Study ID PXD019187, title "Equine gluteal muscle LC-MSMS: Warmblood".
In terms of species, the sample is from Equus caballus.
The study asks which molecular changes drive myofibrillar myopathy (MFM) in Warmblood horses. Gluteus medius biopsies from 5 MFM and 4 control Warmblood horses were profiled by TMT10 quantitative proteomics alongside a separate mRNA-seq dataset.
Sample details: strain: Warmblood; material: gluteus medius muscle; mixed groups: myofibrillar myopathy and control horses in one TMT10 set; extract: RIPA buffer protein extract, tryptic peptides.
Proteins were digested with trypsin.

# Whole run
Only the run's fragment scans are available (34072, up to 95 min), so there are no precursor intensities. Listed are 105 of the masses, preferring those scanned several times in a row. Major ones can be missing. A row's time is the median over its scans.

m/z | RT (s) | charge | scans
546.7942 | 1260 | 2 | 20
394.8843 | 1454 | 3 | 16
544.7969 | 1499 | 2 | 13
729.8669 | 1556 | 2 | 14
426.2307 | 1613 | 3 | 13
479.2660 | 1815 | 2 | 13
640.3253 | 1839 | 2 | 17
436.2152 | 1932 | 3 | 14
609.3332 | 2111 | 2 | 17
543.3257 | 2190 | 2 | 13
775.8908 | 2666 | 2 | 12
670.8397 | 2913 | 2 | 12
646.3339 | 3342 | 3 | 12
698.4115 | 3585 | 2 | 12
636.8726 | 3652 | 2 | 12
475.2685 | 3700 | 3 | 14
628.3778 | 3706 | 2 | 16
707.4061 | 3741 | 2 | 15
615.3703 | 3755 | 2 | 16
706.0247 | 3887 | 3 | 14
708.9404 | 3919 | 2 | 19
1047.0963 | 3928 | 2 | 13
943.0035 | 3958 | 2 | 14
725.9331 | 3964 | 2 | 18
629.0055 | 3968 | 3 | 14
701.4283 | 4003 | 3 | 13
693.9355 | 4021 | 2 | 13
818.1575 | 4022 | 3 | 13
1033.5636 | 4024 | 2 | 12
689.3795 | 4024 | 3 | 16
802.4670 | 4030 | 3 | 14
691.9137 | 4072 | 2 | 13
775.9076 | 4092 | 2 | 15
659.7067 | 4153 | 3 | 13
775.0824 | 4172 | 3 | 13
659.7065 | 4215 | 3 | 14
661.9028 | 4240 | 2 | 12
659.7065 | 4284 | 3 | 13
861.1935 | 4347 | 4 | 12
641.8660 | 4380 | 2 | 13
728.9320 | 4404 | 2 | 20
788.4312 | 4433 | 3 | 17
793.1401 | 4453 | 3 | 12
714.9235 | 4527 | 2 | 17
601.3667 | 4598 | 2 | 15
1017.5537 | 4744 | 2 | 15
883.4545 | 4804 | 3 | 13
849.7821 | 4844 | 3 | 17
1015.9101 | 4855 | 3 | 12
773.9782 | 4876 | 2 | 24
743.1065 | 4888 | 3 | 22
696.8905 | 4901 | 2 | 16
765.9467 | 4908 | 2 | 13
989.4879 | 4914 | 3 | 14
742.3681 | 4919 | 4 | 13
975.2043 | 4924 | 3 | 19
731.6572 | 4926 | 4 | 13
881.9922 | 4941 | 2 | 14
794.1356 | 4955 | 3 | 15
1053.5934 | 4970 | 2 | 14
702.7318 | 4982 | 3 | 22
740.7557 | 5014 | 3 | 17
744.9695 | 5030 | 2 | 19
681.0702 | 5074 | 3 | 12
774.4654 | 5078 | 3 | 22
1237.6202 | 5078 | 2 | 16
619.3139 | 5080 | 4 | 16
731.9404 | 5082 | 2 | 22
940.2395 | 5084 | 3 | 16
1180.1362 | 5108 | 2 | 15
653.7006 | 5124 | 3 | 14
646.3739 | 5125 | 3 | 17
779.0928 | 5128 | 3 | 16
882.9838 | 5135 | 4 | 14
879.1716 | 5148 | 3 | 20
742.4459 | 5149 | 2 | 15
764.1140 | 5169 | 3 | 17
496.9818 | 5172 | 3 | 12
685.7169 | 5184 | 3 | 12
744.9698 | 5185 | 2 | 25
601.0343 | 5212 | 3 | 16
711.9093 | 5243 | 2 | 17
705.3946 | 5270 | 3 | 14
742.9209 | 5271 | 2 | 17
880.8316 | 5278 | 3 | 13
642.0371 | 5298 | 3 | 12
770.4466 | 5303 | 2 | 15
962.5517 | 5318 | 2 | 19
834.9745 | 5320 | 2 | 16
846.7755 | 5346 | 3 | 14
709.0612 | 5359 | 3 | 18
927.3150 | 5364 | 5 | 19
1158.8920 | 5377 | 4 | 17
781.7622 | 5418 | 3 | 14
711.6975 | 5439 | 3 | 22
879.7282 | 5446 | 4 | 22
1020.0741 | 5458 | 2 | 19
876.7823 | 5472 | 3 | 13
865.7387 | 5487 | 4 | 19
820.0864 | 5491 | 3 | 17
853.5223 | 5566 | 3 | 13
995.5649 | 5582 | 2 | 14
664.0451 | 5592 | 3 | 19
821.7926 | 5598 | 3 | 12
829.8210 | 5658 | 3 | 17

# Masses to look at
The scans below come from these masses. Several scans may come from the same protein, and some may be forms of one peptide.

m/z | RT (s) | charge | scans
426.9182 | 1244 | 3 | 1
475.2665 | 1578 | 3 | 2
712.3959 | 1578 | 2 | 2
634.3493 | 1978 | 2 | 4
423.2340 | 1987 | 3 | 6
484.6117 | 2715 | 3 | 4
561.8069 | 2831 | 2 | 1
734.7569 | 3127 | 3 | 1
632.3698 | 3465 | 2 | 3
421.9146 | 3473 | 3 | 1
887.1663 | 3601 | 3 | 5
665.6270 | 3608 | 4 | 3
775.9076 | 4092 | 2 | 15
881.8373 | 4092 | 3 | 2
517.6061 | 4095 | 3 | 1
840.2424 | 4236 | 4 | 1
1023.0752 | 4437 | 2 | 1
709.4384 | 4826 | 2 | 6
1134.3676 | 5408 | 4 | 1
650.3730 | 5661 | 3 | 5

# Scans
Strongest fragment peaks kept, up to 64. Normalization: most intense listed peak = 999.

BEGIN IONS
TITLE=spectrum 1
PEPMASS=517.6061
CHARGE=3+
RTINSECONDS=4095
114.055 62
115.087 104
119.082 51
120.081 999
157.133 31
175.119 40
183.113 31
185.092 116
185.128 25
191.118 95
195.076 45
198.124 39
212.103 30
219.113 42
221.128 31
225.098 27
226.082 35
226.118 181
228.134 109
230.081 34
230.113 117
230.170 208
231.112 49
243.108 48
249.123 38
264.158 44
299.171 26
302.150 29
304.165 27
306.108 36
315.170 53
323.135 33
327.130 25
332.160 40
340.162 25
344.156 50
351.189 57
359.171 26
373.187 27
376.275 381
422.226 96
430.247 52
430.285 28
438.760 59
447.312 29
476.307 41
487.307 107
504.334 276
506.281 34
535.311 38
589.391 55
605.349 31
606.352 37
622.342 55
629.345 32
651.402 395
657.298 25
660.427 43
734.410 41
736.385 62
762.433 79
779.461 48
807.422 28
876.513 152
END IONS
Annotation: {"114.055": "b1", "120.081": "Imm-F", "185.092": "b2", "191.118": "AF-CO internal", "198.124": "PQ-CO internal", "212.103": "NP internal", "219.113": "AF internal", "221.128": "FT-CO internal", "226.118": "PQ internal", "230.113": "TQ internal", "230.170": "cleaved tag", "231.112": "FT-H2O internal", "243.108": "QN internal", "249.123": "FT internal", "304.165": "a3", "332.160": "b3", "340.162": "QNP internal", "344.156": "TQN internal", "373.187": "PQF internal", "376.275": "y1", "430.247": "y5-NH3²⁺", "438.760": "y5²⁺", "487.307": "y2-NH3", "504.334": "y2", "651.402": "y3", "657.298": "b6-H2O", "762.433": "y4-NH3", "779.461": "y4", "876.513": "y5"}
Proposed peptide: (+42.01)-AAFTQNPQFQK(+229.16) (very strong, 99%)
Protein: Glucose-6-phosphate isomerase (GPI, A0A9L0SXU9)

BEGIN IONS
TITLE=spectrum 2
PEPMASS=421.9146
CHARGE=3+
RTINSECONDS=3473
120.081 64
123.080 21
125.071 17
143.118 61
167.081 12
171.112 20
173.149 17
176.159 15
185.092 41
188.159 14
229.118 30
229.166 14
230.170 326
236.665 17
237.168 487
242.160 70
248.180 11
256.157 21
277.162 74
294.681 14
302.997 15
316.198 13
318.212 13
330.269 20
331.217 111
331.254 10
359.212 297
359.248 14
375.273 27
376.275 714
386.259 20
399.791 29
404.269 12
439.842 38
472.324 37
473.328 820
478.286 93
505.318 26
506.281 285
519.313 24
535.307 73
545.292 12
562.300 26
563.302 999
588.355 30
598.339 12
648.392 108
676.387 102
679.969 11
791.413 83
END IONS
Annotation: {"120.081": "Imm-F", "143.118": "GI-CO internal", "171.112": "GI internal", "229.118": "ID internal", "230.170": "cleaved tag", "237.168": "y2²⁺", "294.681": "y3²⁺", "331.217": "a1", "359.212": "b1", "359.248": "y1-NH3", "376.275": "y1", "473.328": "y2", "478.286": "a2", "506.281": "b2", "535.307": "a3", "545.292": "b3-H2O", "563.302": "b3", "588.355": "y3", "648.392": "a4", "676.387": "b4", "791.413": "b5"}
Proposed peptide: (+229.16)-EFGIDPK(+229.16) (very strong, 99%)
Protein: Glucose-6-phosphate isomerase (GPI, A0A9L0SXU9)

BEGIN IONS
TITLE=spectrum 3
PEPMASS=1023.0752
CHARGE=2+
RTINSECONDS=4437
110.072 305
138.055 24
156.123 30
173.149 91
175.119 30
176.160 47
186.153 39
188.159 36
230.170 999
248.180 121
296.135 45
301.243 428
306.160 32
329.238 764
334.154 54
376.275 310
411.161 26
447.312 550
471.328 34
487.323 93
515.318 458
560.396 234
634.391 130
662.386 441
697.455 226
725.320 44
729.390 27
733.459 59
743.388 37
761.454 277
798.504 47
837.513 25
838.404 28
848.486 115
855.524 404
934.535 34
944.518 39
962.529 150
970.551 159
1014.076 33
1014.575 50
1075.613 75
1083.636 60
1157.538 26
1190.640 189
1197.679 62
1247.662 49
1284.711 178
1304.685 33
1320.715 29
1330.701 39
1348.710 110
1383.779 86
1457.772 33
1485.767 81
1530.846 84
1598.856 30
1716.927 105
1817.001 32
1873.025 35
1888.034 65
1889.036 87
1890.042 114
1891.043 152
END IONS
Annotation: {"110.072": "Imm-H", "230.170": "cleaved tag", "296.135": "GTH internal", "301.243": "a1", "306.160": "WF-CO internal", "329.238": "b1", "334.154": "WF internal", "376.275": "y1", "411.161": "DGTH internal", "447.312": "y2", "487.323": "a2", "515.318": "b2", "560.396": "y3", "634.391": "a3", "662.386": "b3", "697.455": "y4", "733.459": "a4", "743.388": "b11²⁺", "761.454": "b4", "798.504": "y5", "837.513": "y6-H2O", "848.486": "b5", "855.524": "y6", "934.535": "a6", "944.518": "b6-H2O", "962.529": "b6", "970.551": "y7", "1014.076": "precursor-H2O²⁺", "1014.575": "precursor-NH3²⁺", "1075.613": "b7", "1083.636": "y8", "1190.640": "b8", "1197.679": "y9", "1247.662": "b9", "1284.711": "y10", "1320.715": "a10", "1330.701": "b10-H2O", "1348.710": "b10", "1383.779": "y11", "1457.772": "a11", "1485.767": "b11", "1530.846": "y12", "1598.856": "b12", "1716.927": "y13"}
Proposed peptide: (+229.16)-VWFVSNIDGTHIAK(+229.16) (very strong, 99%)
Protein: Glucose-6-phosphate isomerase (GPI, A0A9L0SXU9)

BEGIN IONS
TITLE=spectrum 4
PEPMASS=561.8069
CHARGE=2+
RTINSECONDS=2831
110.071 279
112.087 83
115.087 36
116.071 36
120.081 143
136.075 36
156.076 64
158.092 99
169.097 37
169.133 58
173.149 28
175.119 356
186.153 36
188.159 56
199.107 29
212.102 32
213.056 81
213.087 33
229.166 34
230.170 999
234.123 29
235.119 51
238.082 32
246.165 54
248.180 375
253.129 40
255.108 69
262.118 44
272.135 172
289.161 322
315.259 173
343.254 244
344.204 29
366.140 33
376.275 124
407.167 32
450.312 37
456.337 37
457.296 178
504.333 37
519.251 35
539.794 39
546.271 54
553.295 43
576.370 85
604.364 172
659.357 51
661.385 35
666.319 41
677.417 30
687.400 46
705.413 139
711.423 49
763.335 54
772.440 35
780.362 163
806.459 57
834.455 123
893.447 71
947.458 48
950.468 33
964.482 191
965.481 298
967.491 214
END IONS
Annotation: {"112.087": "Imm-R-NH3", "120.081": "Imm-F", "158.092": "y1-NH3", "175.119": "y1", "230.170": "cleaved tag", "272.135": "y2-NH3", "289.161": "y2", "315.259": "a1", "343.254": "b1", "457.296": "b2", "519.251": "y4", "553.295": "precursor-NH3²⁺", "576.370": "a3", "604.364": "b3", "666.319": "y5", "677.417": "a4", "687.400": "b4-H2O", "705.413": "b4", "763.335": "y6-NH3", "780.362": "y6", "806.459": "a5", "834.455": "b5"}
Proposed peptide: (+229.16)-INFTENR (very strong, 99%)
Protein: Glucose-6-phosphate isomerase (GPI, A0A9L0SXU9)

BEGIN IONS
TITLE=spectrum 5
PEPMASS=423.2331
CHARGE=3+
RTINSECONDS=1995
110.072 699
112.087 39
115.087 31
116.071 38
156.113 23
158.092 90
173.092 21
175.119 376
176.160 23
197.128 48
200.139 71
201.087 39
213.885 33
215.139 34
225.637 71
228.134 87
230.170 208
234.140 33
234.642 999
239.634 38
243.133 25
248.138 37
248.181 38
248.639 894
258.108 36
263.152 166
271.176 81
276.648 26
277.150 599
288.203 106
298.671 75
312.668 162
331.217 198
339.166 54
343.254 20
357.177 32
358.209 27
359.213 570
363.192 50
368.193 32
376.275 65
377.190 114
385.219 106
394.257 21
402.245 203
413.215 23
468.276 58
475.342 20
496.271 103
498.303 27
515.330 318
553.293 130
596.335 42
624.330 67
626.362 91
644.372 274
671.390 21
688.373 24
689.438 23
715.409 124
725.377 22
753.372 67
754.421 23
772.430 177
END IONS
Annotation: {"110.072": "Imm-H", "112.087": "Imm-R-NH3", "158.092": "y1-NH3", "173.092": "AE-CO internal", "175.119": "y1", "200.139": "LN-CO internal", "201.087": "AE internal", "215.139": "EL-CO internal", "228.134": "LN internal", "230.170": "cleaved tag", "239.634": "b2-H2O²⁺", "243.133": "EL internal", "248.639": "b2²⁺", "258.108": "GAE internal", "271.176": "y2-NH3", "277.150": "b3²⁺", "288.203": "y2", "312.668": "b4²⁺", "331.217": "a1", "339.166": "ELN-H2O internal", "357.177": "ELN internal", "358.209": "y6²⁺", "359.213": "b1", "377.190": "b5²⁺", "385.219": "y3-NH3", "402.245": "y3", "468.276": "a2", "496.271": "b2", "498.303": "y4-NH3", "515.330": "y4", "553.293": "b3", "596.335": "a4", "624.330": "b4", "626.362": "y5-H2O", "644.372": "y5", "715.409": "y6", "725.377": "a5", "753.372": "b5", "754.421": "y7-H2O", "772.430": "y7"}
Proposed peptide: (+229.16)-EHGAELNLR (very strong, 99%)
Protein: Glucose-6-phosphate isomerase (GPI, A0A9L0SXU9)

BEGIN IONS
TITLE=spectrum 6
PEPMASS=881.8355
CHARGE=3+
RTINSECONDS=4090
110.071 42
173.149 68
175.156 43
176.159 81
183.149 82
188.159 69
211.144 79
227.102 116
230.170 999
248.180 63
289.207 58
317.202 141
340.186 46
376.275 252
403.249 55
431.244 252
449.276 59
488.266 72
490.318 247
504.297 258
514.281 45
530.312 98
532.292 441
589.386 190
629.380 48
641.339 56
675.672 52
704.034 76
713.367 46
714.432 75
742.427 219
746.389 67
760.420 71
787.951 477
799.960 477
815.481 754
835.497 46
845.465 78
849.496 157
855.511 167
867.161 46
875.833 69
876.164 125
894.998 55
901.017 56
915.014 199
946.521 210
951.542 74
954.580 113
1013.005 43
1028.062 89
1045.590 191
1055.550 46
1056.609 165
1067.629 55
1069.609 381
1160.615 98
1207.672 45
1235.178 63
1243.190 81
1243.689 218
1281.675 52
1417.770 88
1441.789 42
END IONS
Annotation: {"183.149": "PI-CO internal", "211.144": "PI internal", "227.102": "PE internal", "230.170": "cleaved tag", "289.207": "a1", "317.202": "b1", "376.275": "y1", "403.249": "a2", "431.244": "b2", "490.318": "y2", "504.297": "a3", "514.281": "b3-H2O", "530.312": "DGK(+229.16) internal", "532.292": "b3", "589.386": "y3", "629.380": "VDGK(+229.16) internal", "714.432": "a5", "742.427": "b5", "787.951": "y10²⁺", "799.960": "b11²⁺", "815.481": "y5", "845.465": "y11²⁺", "849.496": "b12²⁺", "855.511": "b6", "875.833": "precursor-H2O³⁺", "876.164": "precursor-NH3³⁺", "894.998": "y12²⁺", "915.014": "b13²⁺", "946.521": "y6", "951.542": "y13²⁺", "954.580": "b7", "1028.062": "b15²⁺", "1045.590": "y7", "1056.609": "y15²⁺", "1069.609": "b8", "1160.615": "y8"}
Proposed peptide: (+229.16)-SNTPILVDGK(+229.16)DVMPEVNK(+229.16) (very strong, 99%)
Protein: Glucose-6-phosphate isomerase (GPI, A0A9L0SXU9)

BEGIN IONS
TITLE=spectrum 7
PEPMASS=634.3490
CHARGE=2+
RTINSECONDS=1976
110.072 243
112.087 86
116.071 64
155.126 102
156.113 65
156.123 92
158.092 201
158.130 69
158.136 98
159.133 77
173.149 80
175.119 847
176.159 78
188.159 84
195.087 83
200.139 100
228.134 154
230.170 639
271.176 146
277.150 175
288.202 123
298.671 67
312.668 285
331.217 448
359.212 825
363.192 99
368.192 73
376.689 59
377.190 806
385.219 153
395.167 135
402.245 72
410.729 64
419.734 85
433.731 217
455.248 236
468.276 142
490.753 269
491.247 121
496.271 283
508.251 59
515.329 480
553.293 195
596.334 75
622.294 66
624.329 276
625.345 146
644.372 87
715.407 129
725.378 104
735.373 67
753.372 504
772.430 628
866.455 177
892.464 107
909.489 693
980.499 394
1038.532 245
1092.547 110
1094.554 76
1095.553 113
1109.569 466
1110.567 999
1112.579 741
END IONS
Same neutral mass as scan 5, at another charge and at about the same time. Recurring here: that scan's b5²⁺, y1, y2, y3, y4, y5, y6 and y7.
Annotation: {"110.072": "Imm-H", "112.087": "Imm-R-NH3", "158.092": "y1-NH3", "175.119": "y1", "195.087": "HG internal", "200.139": "LN-CO internal", "228.134": "LN internal", "230.170": "cleaved tag", "271.176": "y2-NH3", "288.202": "y2", "312.668": "b4²⁺", "331.217": "a1", "359.212": "b1", "377.190": "b5²⁺", "385.219": "y3-NH3", "395.167": "HGAE internal", "402.245": "y3", "433.731": "b6²⁺", "455.248": "y8²⁺", "468.276": "a2", "490.753": "b7²⁺", "496.271": "b2", "515.329": "y4", "553.293": "b3", "596.334": "a4", "624.329": "b4", "625.345": "precursor-H2O²⁺", "644.372": "y5", "715.407": "y6", "725.378": "a5", "753.372": "b5", "772.430": "y7", "866.455": "b6", "892.464": "y8-NH3", "909.489": "y8", "980.499": "b7"}
Proposed peptide: (+229.16)-EHGAELNLR (very strong, 99%)
Protein: Glucose-6-phosphate isomerase (GPI, A0A9L0SXU9)

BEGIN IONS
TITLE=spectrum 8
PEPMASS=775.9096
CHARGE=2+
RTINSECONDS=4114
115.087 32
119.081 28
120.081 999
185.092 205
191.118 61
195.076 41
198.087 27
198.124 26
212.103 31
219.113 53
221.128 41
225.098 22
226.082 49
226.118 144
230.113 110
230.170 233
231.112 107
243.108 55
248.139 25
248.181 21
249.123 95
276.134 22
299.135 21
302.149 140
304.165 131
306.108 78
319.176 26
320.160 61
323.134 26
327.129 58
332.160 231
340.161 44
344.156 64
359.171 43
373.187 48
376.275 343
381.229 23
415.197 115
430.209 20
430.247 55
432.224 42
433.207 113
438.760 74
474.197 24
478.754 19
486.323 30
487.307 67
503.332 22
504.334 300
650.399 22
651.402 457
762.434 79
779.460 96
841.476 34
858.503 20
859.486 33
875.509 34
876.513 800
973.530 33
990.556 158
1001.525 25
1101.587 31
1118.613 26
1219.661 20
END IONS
Same neutral mass as scan 1, in a different charge state and at about the same time. Recurring here: that scan's b2, b3, y1, y2, y3, y4, y5 and y5²⁺.
Annotation: {"120.081": "Imm-F", "185.092": "b2", "191.118": "AF-CO internal", "198.124": "PQ-CO internal", "212.103": "NP internal", "219.113": "AF internal", "221.128": "FT-CO internal", "226.118": "PQ internal", "230.113": "TQ internal", "230.170": "cleaved tag", "231.112": "FT-H2O internal", "243.108": "QN internal", "248.139": "QF-CO internal", "249.123": "FT internal", "276.134": "QF internal", "302.149": "AFT-H2O internal", "304.165": "a3", "320.160": "AFT internal", "332.160": "b3", "340.161": "QNP internal", "344.156": "TQN internal", "373.187": "PQF internal", "376.275": "y1", "415.197": "b4-H2O", "430.247": "y5-NH3²⁺", "433.207": "b4", "438.760": "y5²⁺", "486.323": "y2-H2O", "487.307": "y2-NH3", "504.334": "y2", "651.402": "y3", "762.434": "y4-NH3", "779.460": "y4", "859.486": "y5-NH3", "876.513": "y5", "973.530": "y6-NH3", "990.556": "y6", "1101.587": "y7-NH3", "1118.613": "y7", "1219.661": "y8"}
Proposed peptide: (+42.01)-AAFTQNPQFQK(+229.16) (very strong, 99%)
Protein: Glucose-6-phosphate isomerase (GPI, A0A9L0SXU9)

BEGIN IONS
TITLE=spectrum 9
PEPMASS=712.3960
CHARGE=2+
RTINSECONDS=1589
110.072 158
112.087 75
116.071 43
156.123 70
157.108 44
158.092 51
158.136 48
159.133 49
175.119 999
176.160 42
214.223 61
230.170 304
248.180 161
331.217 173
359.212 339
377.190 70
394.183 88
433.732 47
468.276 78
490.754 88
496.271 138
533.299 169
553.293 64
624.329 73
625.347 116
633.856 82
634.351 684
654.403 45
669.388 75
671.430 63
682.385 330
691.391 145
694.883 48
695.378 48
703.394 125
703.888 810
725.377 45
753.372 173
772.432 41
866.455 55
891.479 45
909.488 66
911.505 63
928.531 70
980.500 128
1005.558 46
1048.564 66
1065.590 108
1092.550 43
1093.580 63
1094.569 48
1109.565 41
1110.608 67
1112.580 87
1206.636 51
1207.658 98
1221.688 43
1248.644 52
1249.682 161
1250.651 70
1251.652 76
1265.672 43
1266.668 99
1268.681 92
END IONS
Relative to scan 7, this peptide measures about 156.09 Da heavier. The peaks in common include scan 7's b4, b5, b5²⁺, b6, b6²⁺, b7, b7²⁺ and y1. Moved by the same mass, divided by the ion's charge: that scan's y4 to 671.430 (y5 here), y7 to 928.531 (y8 here), y8 to 1065.590 (y9 here), y8²⁺ to 533.299 (y9²⁺ here).
Annotation: {"110.072": "Imm-H", "112.087": "Imm-R-NH3", "157.108": "y1-H2O", "158.092": "y1-NH3", "175.119": "y1", "230.170": "cleaved tag", "331.217": "y2", "359.212": "b1", "377.190": "b5²⁺", "433.732": "b6²⁺", "468.276": "a2", "490.754": "b7²⁺", "496.271": "b2", "533.299": "y9²⁺", "553.293": "b3", "624.329": "b4", "625.347": "b9²⁺", "654.403": "y5-NH3", "671.430": "y5", "703.394": "precursor-H2O²⁺", "703.888": "precursor-NH3²⁺", "725.377": "a5", "753.372": "b5", "866.455": "b6", "911.505": "y8-NH3", "928.531": "y8", "980.500": "b7", "1048.564": "y9-NH3", "1065.590": "y9", "1093.580": "b8", "1221.688": "a9", "1249.682": "b9"}
Proposed peptide: (+229.16)-EHGAELNLRR (very strong, 99%)
Protein: Glucose-6-phosphate isomerase (GPI, A0A9L0SXU9)

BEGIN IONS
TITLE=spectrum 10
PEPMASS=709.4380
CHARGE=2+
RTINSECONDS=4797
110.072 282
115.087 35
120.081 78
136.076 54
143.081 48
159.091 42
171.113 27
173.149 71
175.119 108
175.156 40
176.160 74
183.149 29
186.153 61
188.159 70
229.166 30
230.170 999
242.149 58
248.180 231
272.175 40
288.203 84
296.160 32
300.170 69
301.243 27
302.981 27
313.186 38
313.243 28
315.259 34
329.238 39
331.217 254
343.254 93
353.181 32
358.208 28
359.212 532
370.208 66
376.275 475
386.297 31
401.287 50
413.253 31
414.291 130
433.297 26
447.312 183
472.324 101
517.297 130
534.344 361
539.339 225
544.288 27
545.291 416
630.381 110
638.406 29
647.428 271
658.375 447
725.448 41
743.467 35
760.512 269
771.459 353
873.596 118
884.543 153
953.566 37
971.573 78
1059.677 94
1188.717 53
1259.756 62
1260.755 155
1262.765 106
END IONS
Annotation: {"159.091": "Imm-W", "230.170": "cleaved tag", "272.175": "WL-CO internal", "300.170": "WL internal", "331.217": "a1", "359.212": "b1", "376.275": "y1", "413.253": "WLL internal", "447.312": "y2", "517.297": "a2", "534.344": "y3", "545.291": "b2", "630.381": "a3", "647.428": "y4", "658.375": "b3", "743.467": "a4", "760.512": "y5", "771.459": "b4", "873.596": "y6", "884.543": "b5", "953.566": "b6-H2O", "971.573": "b6", "1059.677": "y7"}
Proposed peptide: (+229.16)-EWLLLSAK(+229.16) (very strong, 99%)
Protein: Glucose-6-phosphate isomerase (GPI, A0A9L0SXU9)

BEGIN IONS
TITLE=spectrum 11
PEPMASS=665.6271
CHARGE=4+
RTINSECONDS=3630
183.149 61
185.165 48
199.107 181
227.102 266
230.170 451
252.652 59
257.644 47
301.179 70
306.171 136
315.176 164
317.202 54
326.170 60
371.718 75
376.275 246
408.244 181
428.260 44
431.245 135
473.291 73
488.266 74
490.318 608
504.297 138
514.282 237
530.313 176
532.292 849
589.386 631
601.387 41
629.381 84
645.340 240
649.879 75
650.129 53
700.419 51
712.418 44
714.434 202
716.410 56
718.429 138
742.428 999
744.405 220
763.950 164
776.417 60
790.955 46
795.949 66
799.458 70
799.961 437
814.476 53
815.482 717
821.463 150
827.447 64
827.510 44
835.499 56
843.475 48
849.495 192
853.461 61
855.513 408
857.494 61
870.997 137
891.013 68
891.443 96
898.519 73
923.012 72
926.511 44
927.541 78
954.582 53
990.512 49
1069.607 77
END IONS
Relative to scan 6, this peptide measures about 15.99 Da heavier. Recurring here: that scan's b7, b8, b11²⁺, b12²⁺, y1, y2, y3 and y5. Shifted by that mass, divided by the ion's charge: that scan's b13²⁺ to 923.012, y10²⁺ to 795.949, y11²⁺ to 853.461.
Annotation: {"199.107": "TP internal", "227.102": "PE internal", "230.170": "cleaved tag", "317.202": "b1", "326.170": "PEV internal", "376.275": "y1", "408.244": "y5²⁺", "431.245": "b2", "473.291": "y2-NH3", "490.318": "y2", "504.297": "a3", "514.282": "b3-H2O", "530.313": "DGK(+229.16) internal", "532.292": "b3", "589.386": "y3", "629.381": "VDGK(+229.16) internal", "645.340": "DGK(+229.16)D internal", "700.419": "y4-H2O", "714.434": "a5", "718.429": "y4", "742.428": "b5", "763.950": "y10-CH4SO²⁺", "790.955": "b11-H2O²⁺", "795.949": "y10²⁺", "799.961": "b11²⁺", "815.482": "y5", "821.463": "y11-CH4SO²⁺", "849.495": "b12²⁺", "853.461": "y11²⁺", "855.513": "b6", "898.519": "y6-CH4SO", "923.012": "b13²⁺", "954.582": "b7", "1069.607": "b8"}
Proposed peptide: (+229.16)-SNTPILVDGK(+229.16)DVM(+15.99)PEVNK(+229.16) (very strong, 99%)
Protein: Glucose-6-phosphate isomerase (GPI, A0A9L0SXU9)

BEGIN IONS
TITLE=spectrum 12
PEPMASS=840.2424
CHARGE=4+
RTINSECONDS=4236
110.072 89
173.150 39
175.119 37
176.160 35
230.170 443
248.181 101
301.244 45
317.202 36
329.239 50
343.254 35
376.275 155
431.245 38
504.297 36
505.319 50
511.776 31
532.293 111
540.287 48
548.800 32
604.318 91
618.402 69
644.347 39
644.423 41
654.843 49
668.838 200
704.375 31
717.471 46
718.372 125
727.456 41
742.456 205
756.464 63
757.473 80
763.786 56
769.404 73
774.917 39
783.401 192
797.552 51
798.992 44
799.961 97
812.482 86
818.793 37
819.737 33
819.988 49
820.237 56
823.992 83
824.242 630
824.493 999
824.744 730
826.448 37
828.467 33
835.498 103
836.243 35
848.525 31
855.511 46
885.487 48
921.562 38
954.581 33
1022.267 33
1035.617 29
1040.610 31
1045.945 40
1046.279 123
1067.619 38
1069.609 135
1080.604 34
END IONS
Against scan 11, this peptide measures about 698.46 Da heavier. Recurring here: that scan's b1, b2, b3, b6, b7, b8, b11²⁺ and y1. Moved by the same mass, divided by the ion's charge: scan 11's y5²⁺ to 757.473 (y9²⁺ here).
Annotation: {"230.170": "cleaved tag", "317.202": "b1", "376.275": "y1", "431.245": "b2", "504.297": "a3", "505.319": "y2", "532.293": "b3", "618.402": "y3", "644.423": "y7²⁺", "717.471": "y4", "757.473": "y9²⁺", "763.786": "y14³⁺", "799.961": "b11²⁺", "824.242": "precursor-CH4SO⁴⁺", "824.493": "precursor-CH4SO⁴⁺ isotope", "824.744": "precursor-CH4SO⁴⁺ 2nd isotope", "855.511": "b6", "954.581": "b7", "1069.609": "b8"}
Proposed peptide: (+229.16)-SNTPILVDGK(+229.16)DVM(+15.99)PEVNK(+229.16)VLEK(+229.16) (very strong, 99%)
Protein: Glucose-6-phosphate isomerase (GPI, A0A9L0SXU9)

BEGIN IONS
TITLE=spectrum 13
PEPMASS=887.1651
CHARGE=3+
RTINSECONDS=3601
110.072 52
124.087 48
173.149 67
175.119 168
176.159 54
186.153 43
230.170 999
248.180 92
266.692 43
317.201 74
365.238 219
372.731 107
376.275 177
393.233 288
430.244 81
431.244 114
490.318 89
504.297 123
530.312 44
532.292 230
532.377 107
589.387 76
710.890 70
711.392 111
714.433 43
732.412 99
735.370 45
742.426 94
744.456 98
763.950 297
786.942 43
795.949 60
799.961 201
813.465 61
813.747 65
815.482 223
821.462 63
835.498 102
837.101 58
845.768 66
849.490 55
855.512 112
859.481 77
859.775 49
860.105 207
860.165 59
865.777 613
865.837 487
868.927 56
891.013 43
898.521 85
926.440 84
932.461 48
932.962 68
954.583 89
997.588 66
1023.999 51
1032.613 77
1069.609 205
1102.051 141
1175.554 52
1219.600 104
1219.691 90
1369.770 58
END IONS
The same neutral mass as scan 11, in a different charge state and at about the same time. Recurring here: scan 11's b8, b11²⁺, b12²⁺, y1, y2, y3, y5 and y10²⁺.
Annotation: {"230.170": "cleaved tag", "317.201": "b1", "376.275": "y1", "431.244": "b2", "490.318": "y2", "504.297": "a3", "530.312": "DGK(+229.16) internal", "532.292": "b3", "589.387": "y3", "714.433": "a5", "742.426": "b5", "763.950": "y10-CH4SO²⁺", "786.942": "y10-H2O²⁺", "795.949": "y10²⁺", "799.961": "b11²⁺", "815.482": "y5", "849.490": "b12²⁺", "855.512": "b6", "865.837": "precursor-CH4SO³⁺", "898.521": "y6-CH4SO", "954.583": "b7", "997.588": "y7-CH4SO", "1069.609": "b8"}
Proposed peptide: (+229.16)-SNTPILVDGK(+229.16)DVM(+15.99)PEVNK(+229.16) (very strong, 99%)
Protein: Glucose-6-phosphate isomerase (GPI, A0A9L0SXU9)

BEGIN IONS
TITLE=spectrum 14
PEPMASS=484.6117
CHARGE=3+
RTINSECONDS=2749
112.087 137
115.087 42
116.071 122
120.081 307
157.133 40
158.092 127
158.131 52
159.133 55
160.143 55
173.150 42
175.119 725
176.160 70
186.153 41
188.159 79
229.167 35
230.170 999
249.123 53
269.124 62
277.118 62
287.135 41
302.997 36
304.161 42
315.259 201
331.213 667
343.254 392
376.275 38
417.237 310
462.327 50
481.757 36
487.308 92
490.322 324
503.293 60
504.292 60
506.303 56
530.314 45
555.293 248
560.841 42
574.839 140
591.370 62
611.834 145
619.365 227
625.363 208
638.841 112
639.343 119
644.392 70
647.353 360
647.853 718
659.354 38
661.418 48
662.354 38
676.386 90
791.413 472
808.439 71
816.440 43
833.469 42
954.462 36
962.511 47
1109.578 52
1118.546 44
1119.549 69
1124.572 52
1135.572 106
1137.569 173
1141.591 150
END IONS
Annotation: {"112.087": "Imm-R-NH3", "120.081": "Imm-F", "158.092": "y1-NH3", "175.119": "y1", "230.170": "cleaved tag", "249.123": "FE-CO internal", "277.118": "FE internal", "287.135": "y2-NH3", "304.161": "y2", "315.259": "a1", "331.213": "y3²⁺", "343.254": "b1", "417.237": "y5²⁺", "462.327": "a2", "481.757": "y6²⁺", "487.308": "K(+229.16)E internal", "490.322": "b2", "530.314": "GDK(+229.16) internal", "555.293": "y7²⁺", "574.839": "b6²⁺", "591.370": "a3", "619.365": "b3", "644.392": "y3-NH3", "659.354": "EGDK(+229.16) internal", "661.418": "y3", "676.386": "b4", "791.413": "b5", "816.440": "y5-NH3", "833.469": "y5", "962.511": "y6", "1109.578": "y7"}
Proposed peptide: (+229.16)-LFEGDK(+229.16)ER (very strong, 99%)
Protein: Glucose-6-phosphate isomerase (GPI, A0A9L0SXU9)

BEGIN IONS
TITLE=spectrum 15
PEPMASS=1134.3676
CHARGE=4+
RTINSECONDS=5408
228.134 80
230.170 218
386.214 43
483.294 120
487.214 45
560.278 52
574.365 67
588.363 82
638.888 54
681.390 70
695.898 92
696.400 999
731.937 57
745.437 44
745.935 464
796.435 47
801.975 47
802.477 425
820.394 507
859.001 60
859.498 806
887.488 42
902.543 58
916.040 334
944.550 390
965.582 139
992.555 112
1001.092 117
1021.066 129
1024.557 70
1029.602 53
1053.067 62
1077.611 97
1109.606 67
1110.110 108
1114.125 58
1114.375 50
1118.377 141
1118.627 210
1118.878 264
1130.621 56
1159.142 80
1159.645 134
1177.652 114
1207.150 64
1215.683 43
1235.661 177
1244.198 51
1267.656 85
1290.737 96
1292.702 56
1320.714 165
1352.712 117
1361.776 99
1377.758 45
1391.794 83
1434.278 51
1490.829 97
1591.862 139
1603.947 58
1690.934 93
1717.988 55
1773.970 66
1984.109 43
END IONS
Annotation: {"228.134": "IN internal", "230.170": "cleaved tag", "386.214": "y4", "483.294": "b5²⁺", "560.278": "y6", "588.363": "b7²⁺", "638.888": "b8²⁺", "681.390": "y11²⁺", "696.400": "b9²⁺", "745.935": "b10²⁺", "796.435": "y13²⁺", "802.477": "b11²⁺", "820.394": "y8", "859.498": "b12²⁺", "916.040": "b13²⁺", "944.550": "b14²⁺", "965.582": "b5", "992.555": "y17-CH4SO²⁺", "1001.092": "b15²⁺", "1021.066": "y18-CH4SO²⁺", "1024.557": "y17²⁺", "1029.602": "b16²⁺", "1053.067": "y18²⁺", "1077.611": "y19-CH4SO²⁺", "1109.606": "y19²⁺", "1110.110": "y19²⁺ isotope", "1118.377": "precursor-CH4SO⁴⁺", "1118.627": "precursor-CH4SO⁴⁺ isotope", "1118.878": "precursor-CH4SO⁴⁺ 2nd isotope", "1159.142": "b19²⁺", "1159.645": "y9-H2O", "1177.652": "y9", "1215.683": "b20²⁺", "1235.661": "y23-CH4SO²⁺", "1244.198": "b21²⁺", "1267.656": "y23²⁺", "1290.737": "y10", "1320.714": "y25-CH4SO²⁺", "1352.712": "y25²⁺", "1361.776": "y11", "1391.794": "b9", "1591.862": "y13", "1603.947": "b11", "1690.934": "y14", "1717.988": "b12", "1773.970": "y15-CH4SO", "1984.109": "y17-CH4SO"}
Proposed peptide: (+229.16)-GYTGK(+229.16)PITDVINIGIGGSDLGPLM(+15.99)VTEALK(+229.16)PYSSGGPR (very strong, 99%)
Protein: Glucose-6-phosphate isomerase (GPI, A0A9L0SXU9)

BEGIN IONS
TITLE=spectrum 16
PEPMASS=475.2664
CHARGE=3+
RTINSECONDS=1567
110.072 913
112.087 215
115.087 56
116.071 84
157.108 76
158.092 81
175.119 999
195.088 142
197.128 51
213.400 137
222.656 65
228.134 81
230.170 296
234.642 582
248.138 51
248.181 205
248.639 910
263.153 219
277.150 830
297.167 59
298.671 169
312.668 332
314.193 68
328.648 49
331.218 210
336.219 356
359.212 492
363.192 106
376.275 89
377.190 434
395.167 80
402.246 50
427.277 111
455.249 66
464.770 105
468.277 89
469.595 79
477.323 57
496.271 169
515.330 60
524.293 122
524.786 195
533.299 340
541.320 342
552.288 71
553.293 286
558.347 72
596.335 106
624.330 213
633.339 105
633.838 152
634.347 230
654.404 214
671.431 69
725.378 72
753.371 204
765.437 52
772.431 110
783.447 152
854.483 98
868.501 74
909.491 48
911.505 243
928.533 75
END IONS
The same neutral mass as scan 9, in a different charge state and at about the same time. Recurring here: scan 9's b4, b5, b5²⁺, y1, y2, y5, y8 and y9²⁺.
Annotation: {"110.072": "Imm-H", "112.087": "Imm-R-NH3", "157.108": "y1-H2O", "158.092": "y1-NH3", "175.119": "y1", "195.088": "HG internal", "222.656": "y3²⁺", "228.134": "LN internal", "230.170": "cleaved tag", "248.639": "b2²⁺", "277.150": "b3²⁺", "312.668": "b4²⁺", "314.193": "y2-NH3", "331.218": "y2", "336.219": "y5²⁺", "359.212": "b1", "377.190": "b5²⁺", "395.167": "HGAE internal", "427.277": "y3-NH3", "464.770": "y8²⁺", "468.277": "a2", "469.595": "precursor-NH3³⁺", "496.271": "b2", "524.293": "y9-H2O²⁺", "524.786": "y9-NH3²⁺", "533.299": "y9²⁺", "541.320": "y4-NH3", "553.293": "b3", "558.347": "y4", "596.335": "a4", "624.330": "b4", "654.404": "y5-NH3", "671.431": "y5", "725.378": "a5", "753.371": "b5", "783.447": "y6-NH3", "854.483": "y7-NH3", "911.505": "y8-NH3", "928.533": "y8"}
Proposed peptide: (+229.16)-EHGAELNLRR (very strong, 99%)
Protein: Glucose-6-phosphate isomerase (GPI, A0A9L0SXU9)

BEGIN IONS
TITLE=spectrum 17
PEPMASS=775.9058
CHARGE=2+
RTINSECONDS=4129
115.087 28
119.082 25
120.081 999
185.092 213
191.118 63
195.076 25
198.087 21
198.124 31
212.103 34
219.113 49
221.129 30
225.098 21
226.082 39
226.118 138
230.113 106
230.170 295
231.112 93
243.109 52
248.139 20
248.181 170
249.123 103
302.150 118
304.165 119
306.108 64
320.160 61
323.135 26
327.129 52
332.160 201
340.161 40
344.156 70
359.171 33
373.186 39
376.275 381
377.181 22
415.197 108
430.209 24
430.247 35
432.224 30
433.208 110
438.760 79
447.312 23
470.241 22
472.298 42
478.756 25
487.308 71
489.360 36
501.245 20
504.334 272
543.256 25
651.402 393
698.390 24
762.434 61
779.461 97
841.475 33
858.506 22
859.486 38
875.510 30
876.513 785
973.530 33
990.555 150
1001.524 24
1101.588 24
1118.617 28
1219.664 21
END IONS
The same neutral mass as scan 1, at another charge. Shared peaks include scan 1's b2, b3, y1, y2, y3, y4, y5 and y5²⁺.
Annotation: {"120.081": "Imm-F", "185.092": "b2", "191.118": "AF-CO internal", "198.124": "PQ-CO internal", "212.103": "NP internal", "219.113": "AF internal", "221.129": "FT-CO internal", "226.118": "PQ internal", "230.113": "TQ internal", "230.170": "cleaved tag", "231.112": "FT-H2O internal", "243.109": "QN internal", "249.123": "FT internal", "302.150": "AFT-H2O internal", "304.165": "a3", "320.160": "AFT internal", "332.160": "b3", "340.161": "QNP internal", "344.156": "TQN internal", "359.171": "FTQ-H2O internal", "373.186": "PQF internal", "376.275": "y1", "377.181": "FTQ internal", "415.197": "b4-H2O", "430.247": "y5-NH3²⁺", "433.208": "b4", "438.760": "y5²⁺", "487.308": "y2-NH3", "501.245": "PQFQ internal", "504.334": "y2", "543.256": "b5-H2O", "651.402": "y3", "762.434": "y4-NH3", "779.461": "y4", "859.486": "y5-NH3", "876.513": "y5", "973.530": "y6-NH3", "990.555": "y6", "1101.588": "y7-NH3", "1118.617": "y7", "1219.664": "y8"}
Proposed peptide: (+42.01)-AAFTQNPQFQK(+229.16) (very strong, 99%)
Protein: Glucose-6-phosphate isomerase (GPI, A0A9L0SXU9)

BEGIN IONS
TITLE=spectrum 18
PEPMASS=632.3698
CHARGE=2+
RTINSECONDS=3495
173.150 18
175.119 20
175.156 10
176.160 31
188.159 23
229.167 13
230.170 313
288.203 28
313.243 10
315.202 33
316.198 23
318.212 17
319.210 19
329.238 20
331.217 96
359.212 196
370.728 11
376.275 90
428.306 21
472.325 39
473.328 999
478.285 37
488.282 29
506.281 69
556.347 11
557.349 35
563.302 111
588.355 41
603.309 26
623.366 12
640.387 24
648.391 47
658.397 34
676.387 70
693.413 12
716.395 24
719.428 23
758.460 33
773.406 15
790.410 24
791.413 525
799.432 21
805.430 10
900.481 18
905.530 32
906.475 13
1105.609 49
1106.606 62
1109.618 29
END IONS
The same neutral mass as scan 2, in a different charge state and at about the same time. The peaks in common include that scan's b1, b2, b3, b4, b5, y1, y2 and y3.
Annotation: {"230.170": "cleaved tag", "331.217": "a1", "359.212": "b1", "370.728": "y5-H2O²⁺", "376.275": "y1", "473.328": "y2", "478.285": "a2", "506.281": "b2", "563.302": "b3", "588.355": "y3", "623.366": "precursor-H2O²⁺", "648.391": "a4", "676.387": "b4", "758.460": "y5", "773.406": "b5-H2O", "791.413": "b5", "905.530": "y6"}
Proposed peptide: (+229.16)-EFGIDPK(+229.16) (very strong, 99%)
Protein: Glucose-6-phosphate isomerase (GPI, A0A9L0SXU9)
Probably co-isolated: (+229.16)-VVETM(+15.99)QTM(+15.99)LDAEIR, 3+, precursor 632.99. Ions: y1 175.119, y2 288.203, b2 428.306, y4 488.282, b3 557.349, y5 603.309, b4 658.397, y6 716.395, b5 805.430

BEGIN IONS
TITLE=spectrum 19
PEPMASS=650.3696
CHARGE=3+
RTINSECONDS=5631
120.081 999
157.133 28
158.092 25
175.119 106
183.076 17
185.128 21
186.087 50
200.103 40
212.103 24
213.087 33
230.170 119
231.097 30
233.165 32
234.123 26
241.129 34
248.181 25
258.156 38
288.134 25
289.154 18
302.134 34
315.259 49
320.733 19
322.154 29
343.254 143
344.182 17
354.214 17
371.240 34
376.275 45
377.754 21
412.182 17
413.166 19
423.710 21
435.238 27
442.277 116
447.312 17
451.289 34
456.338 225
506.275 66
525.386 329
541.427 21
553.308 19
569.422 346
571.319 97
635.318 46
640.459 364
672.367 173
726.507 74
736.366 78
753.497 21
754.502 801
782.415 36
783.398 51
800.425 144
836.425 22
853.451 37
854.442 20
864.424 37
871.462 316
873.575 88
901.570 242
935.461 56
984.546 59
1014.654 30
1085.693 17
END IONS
Annotation: {"120.081": "Imm-F", "157.133": "LA-CO internal", "158.092": "y1-NH3", "175.119": "y1", "185.128": "LA internal", "186.087": "AN internal", "200.103": "AQ internal", "213.087": "TE-H2O internal", "230.170": "cleaved tag", "231.097": "TE internal", "258.156": "y2-CH4SO", "302.134": "TEA internal", "315.259": "a1", "322.154": "y2", "343.254": "b1", "371.240": "y3-CH4SO", "423.710": "y7-H2O²⁺", "435.238": "y3", "442.277": "y4-CH4SO", "456.338": "b2", "506.275": "y4", "541.427": "a3", "569.422": "b3", "571.319": "y5-CH4SO", "635.318": "y5", "640.459": "b4", "672.367": "y6-CH4SO", "726.507": "a5", "736.366": "y6", "754.502": "b5", "800.425": "y7-CH4SO", "864.424": "y7", "871.462": "y8-CH4SO", "873.575": "a6", "901.570": "b6", "935.461": "y8", "984.546": "y9-CH4SO", "1014.654": "b7", "1085.693": "b8"}
Proposed peptide: (+229.16)-ILLANFLAQTEALM(+15.99)R (very strong, 99%)
Protein: Glucose-6-phosphate isomerase (GPI, A0A9L0SXU9)

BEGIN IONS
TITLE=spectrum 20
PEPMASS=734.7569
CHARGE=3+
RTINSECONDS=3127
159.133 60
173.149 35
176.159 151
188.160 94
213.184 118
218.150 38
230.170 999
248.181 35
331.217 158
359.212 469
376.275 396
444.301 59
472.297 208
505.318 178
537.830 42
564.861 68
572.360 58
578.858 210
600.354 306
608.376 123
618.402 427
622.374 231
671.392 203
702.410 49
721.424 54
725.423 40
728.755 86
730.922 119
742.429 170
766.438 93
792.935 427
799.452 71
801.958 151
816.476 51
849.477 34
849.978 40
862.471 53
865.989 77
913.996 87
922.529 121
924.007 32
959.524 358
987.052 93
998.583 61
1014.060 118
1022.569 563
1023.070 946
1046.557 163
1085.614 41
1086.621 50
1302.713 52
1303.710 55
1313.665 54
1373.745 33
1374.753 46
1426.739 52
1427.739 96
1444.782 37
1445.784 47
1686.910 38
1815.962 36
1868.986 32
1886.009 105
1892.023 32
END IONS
Annotation: {"230.170": "cleaved tag", "331.217": "a1", "359.212": "b1", "376.275": "y1", "444.301": "a2", "472.297": "b2", "505.318": "y2", "572.360": "a3", "578.858": "b7²⁺", "600.354": "b3", "618.402": "y3", "622.374": "b8²⁺", "671.392": "b4", "702.410": "y8²⁺", "728.755": "precursor-H2O³⁺", "730.922": "y9²⁺", "742.429": "b5", "766.438": "y10²⁺", "792.935": "b11²⁺", "799.452": "b6", "801.958": "y11²⁺", "849.477": "b12²⁺", "849.978": "b12²⁺ isotope", "862.471": "y5", "865.989": "y12²⁺", "913.996": "b13²⁺", "922.529": "y13²⁺", "959.524": "y6", "1046.557": "y7"}
Proposed peptide: (+229.16)-ELQAAGK(+229.16)SPEDIEK(+229.16) (very strong, 99%)
Protein: Glucose-6-phosphate isomerase (GPI, A0A9L0SXU9)

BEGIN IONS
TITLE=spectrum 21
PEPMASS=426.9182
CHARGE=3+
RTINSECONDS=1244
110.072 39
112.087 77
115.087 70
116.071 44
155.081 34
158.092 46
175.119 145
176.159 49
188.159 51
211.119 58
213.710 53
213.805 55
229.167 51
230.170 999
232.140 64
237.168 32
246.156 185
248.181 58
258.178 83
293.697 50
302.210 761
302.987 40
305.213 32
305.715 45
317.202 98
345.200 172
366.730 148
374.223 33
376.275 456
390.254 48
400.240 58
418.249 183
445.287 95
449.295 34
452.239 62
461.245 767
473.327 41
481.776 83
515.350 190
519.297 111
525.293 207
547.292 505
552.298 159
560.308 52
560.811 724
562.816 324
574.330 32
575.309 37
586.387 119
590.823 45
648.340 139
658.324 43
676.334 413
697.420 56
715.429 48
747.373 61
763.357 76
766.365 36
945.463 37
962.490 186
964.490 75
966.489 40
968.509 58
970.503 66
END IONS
Annotation: {"112.087": "Imm-R-NH3", "230.170": "cleaved tag", "258.178": "y2-NH3²⁺", "293.697": "y3-NH3²⁺", "302.210": "y3²⁺", "317.202": "b1", "366.730": "y4²⁺", "376.275": "y1", "390.254": "a2", "400.240": "b2-H2O", "418.249": "b2", "452.239": "b6²⁺", "481.776": "y6²⁺", "515.350": "y2-NH3", "519.297": "a3", "547.292": "b3", "586.387": "y3-NH3", "648.340": "a4", "658.324": "b4-H2O", "676.334": "b4", "715.429": "y4-NH3", "747.373": "b5"}
Proposed peptide: (+229.16)-STEEARK(+229.16) (very strong, 99%)
Protein: Glucose-6-phosphate isomerase (GPI, A0A9L0SXU9)

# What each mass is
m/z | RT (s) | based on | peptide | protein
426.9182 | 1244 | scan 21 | (+229.16)-STEEARK(+229.16) | GPI
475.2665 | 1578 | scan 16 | (+229.16)-EHGAELNLRR | GPI
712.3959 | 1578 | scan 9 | (+229.16)-EHGAELNLRR | GPI
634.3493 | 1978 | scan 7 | (+229.16)-EHGAELNLR | GPI
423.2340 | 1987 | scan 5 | (+229.16)-EHGAELNLR | GPI
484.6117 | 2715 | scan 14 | (+229.16)-LFEGDK(+229.16)ER | GPI
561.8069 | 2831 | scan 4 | (+229.16)-INFTENR | GPI
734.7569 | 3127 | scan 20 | (+229.16)-ELQAAGK(+229.16)SPEDIEK(+229.16) | GPI
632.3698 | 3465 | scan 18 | (+229.16)-EFGIDPK(+229.16) | GPI
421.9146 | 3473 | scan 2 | (+229.16)-EFGIDPK(+229.16) | GPI
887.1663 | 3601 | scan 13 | (+229.16)-SNTPILVDGK(+229.16)DVM(+15.99)PEVNK(+229.16) | GPI
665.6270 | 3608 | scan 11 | (+229.16)-SNTPILVDGK(+229.16)DVM(+15.99)PEVNK(+229.16) | GPI
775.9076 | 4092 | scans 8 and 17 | (+42.01)-AAFTQNPQFQK(+229.16) | GPI
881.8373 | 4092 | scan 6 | (+229.16)-SNTPILVDGK(+229.16)DVMPEVNK(+229.16) | GPI
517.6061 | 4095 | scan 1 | (+42.01)-AAFTQNPQFQK(+229.16) | GPI
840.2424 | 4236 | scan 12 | (+229.16)-SNTPILVDGK(+229.16)DVM(+15.99)PEVNK(+229.16)VLEK(+229.16) | GPI
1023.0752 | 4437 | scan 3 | (+229.16)-VWFVSNIDGTHIAK(+229.16) | GPI
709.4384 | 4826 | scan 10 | (+229.16)-EWLLLSAK(+229.16) | GPI
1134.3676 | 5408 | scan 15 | (+229.16)-GYTGK(+229.16)PITDVINIGIGGSDLGPLM(+15.99)VTEALK(+229.16)PYSSGGPR | GPI
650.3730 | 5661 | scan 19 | (+229.16)-ILLANFLAQTEALM(+15.99)R | GPI

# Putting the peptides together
- Scans 1, 2, 3, 4, 5, 6, 7, 8, 9, 10, 11, 12, 13, 14, 15, 16, 17, 18, 19, 20 and 21: 14 peptides of Glucose-6-phosphate isomerase (GPI, A0A9L0SXU9). These scans cover residues 90-100, 107-124, 178-184, 195-216, 231-282, 315-322, 343-349, 512-526 and 529-549 of its 646 residues.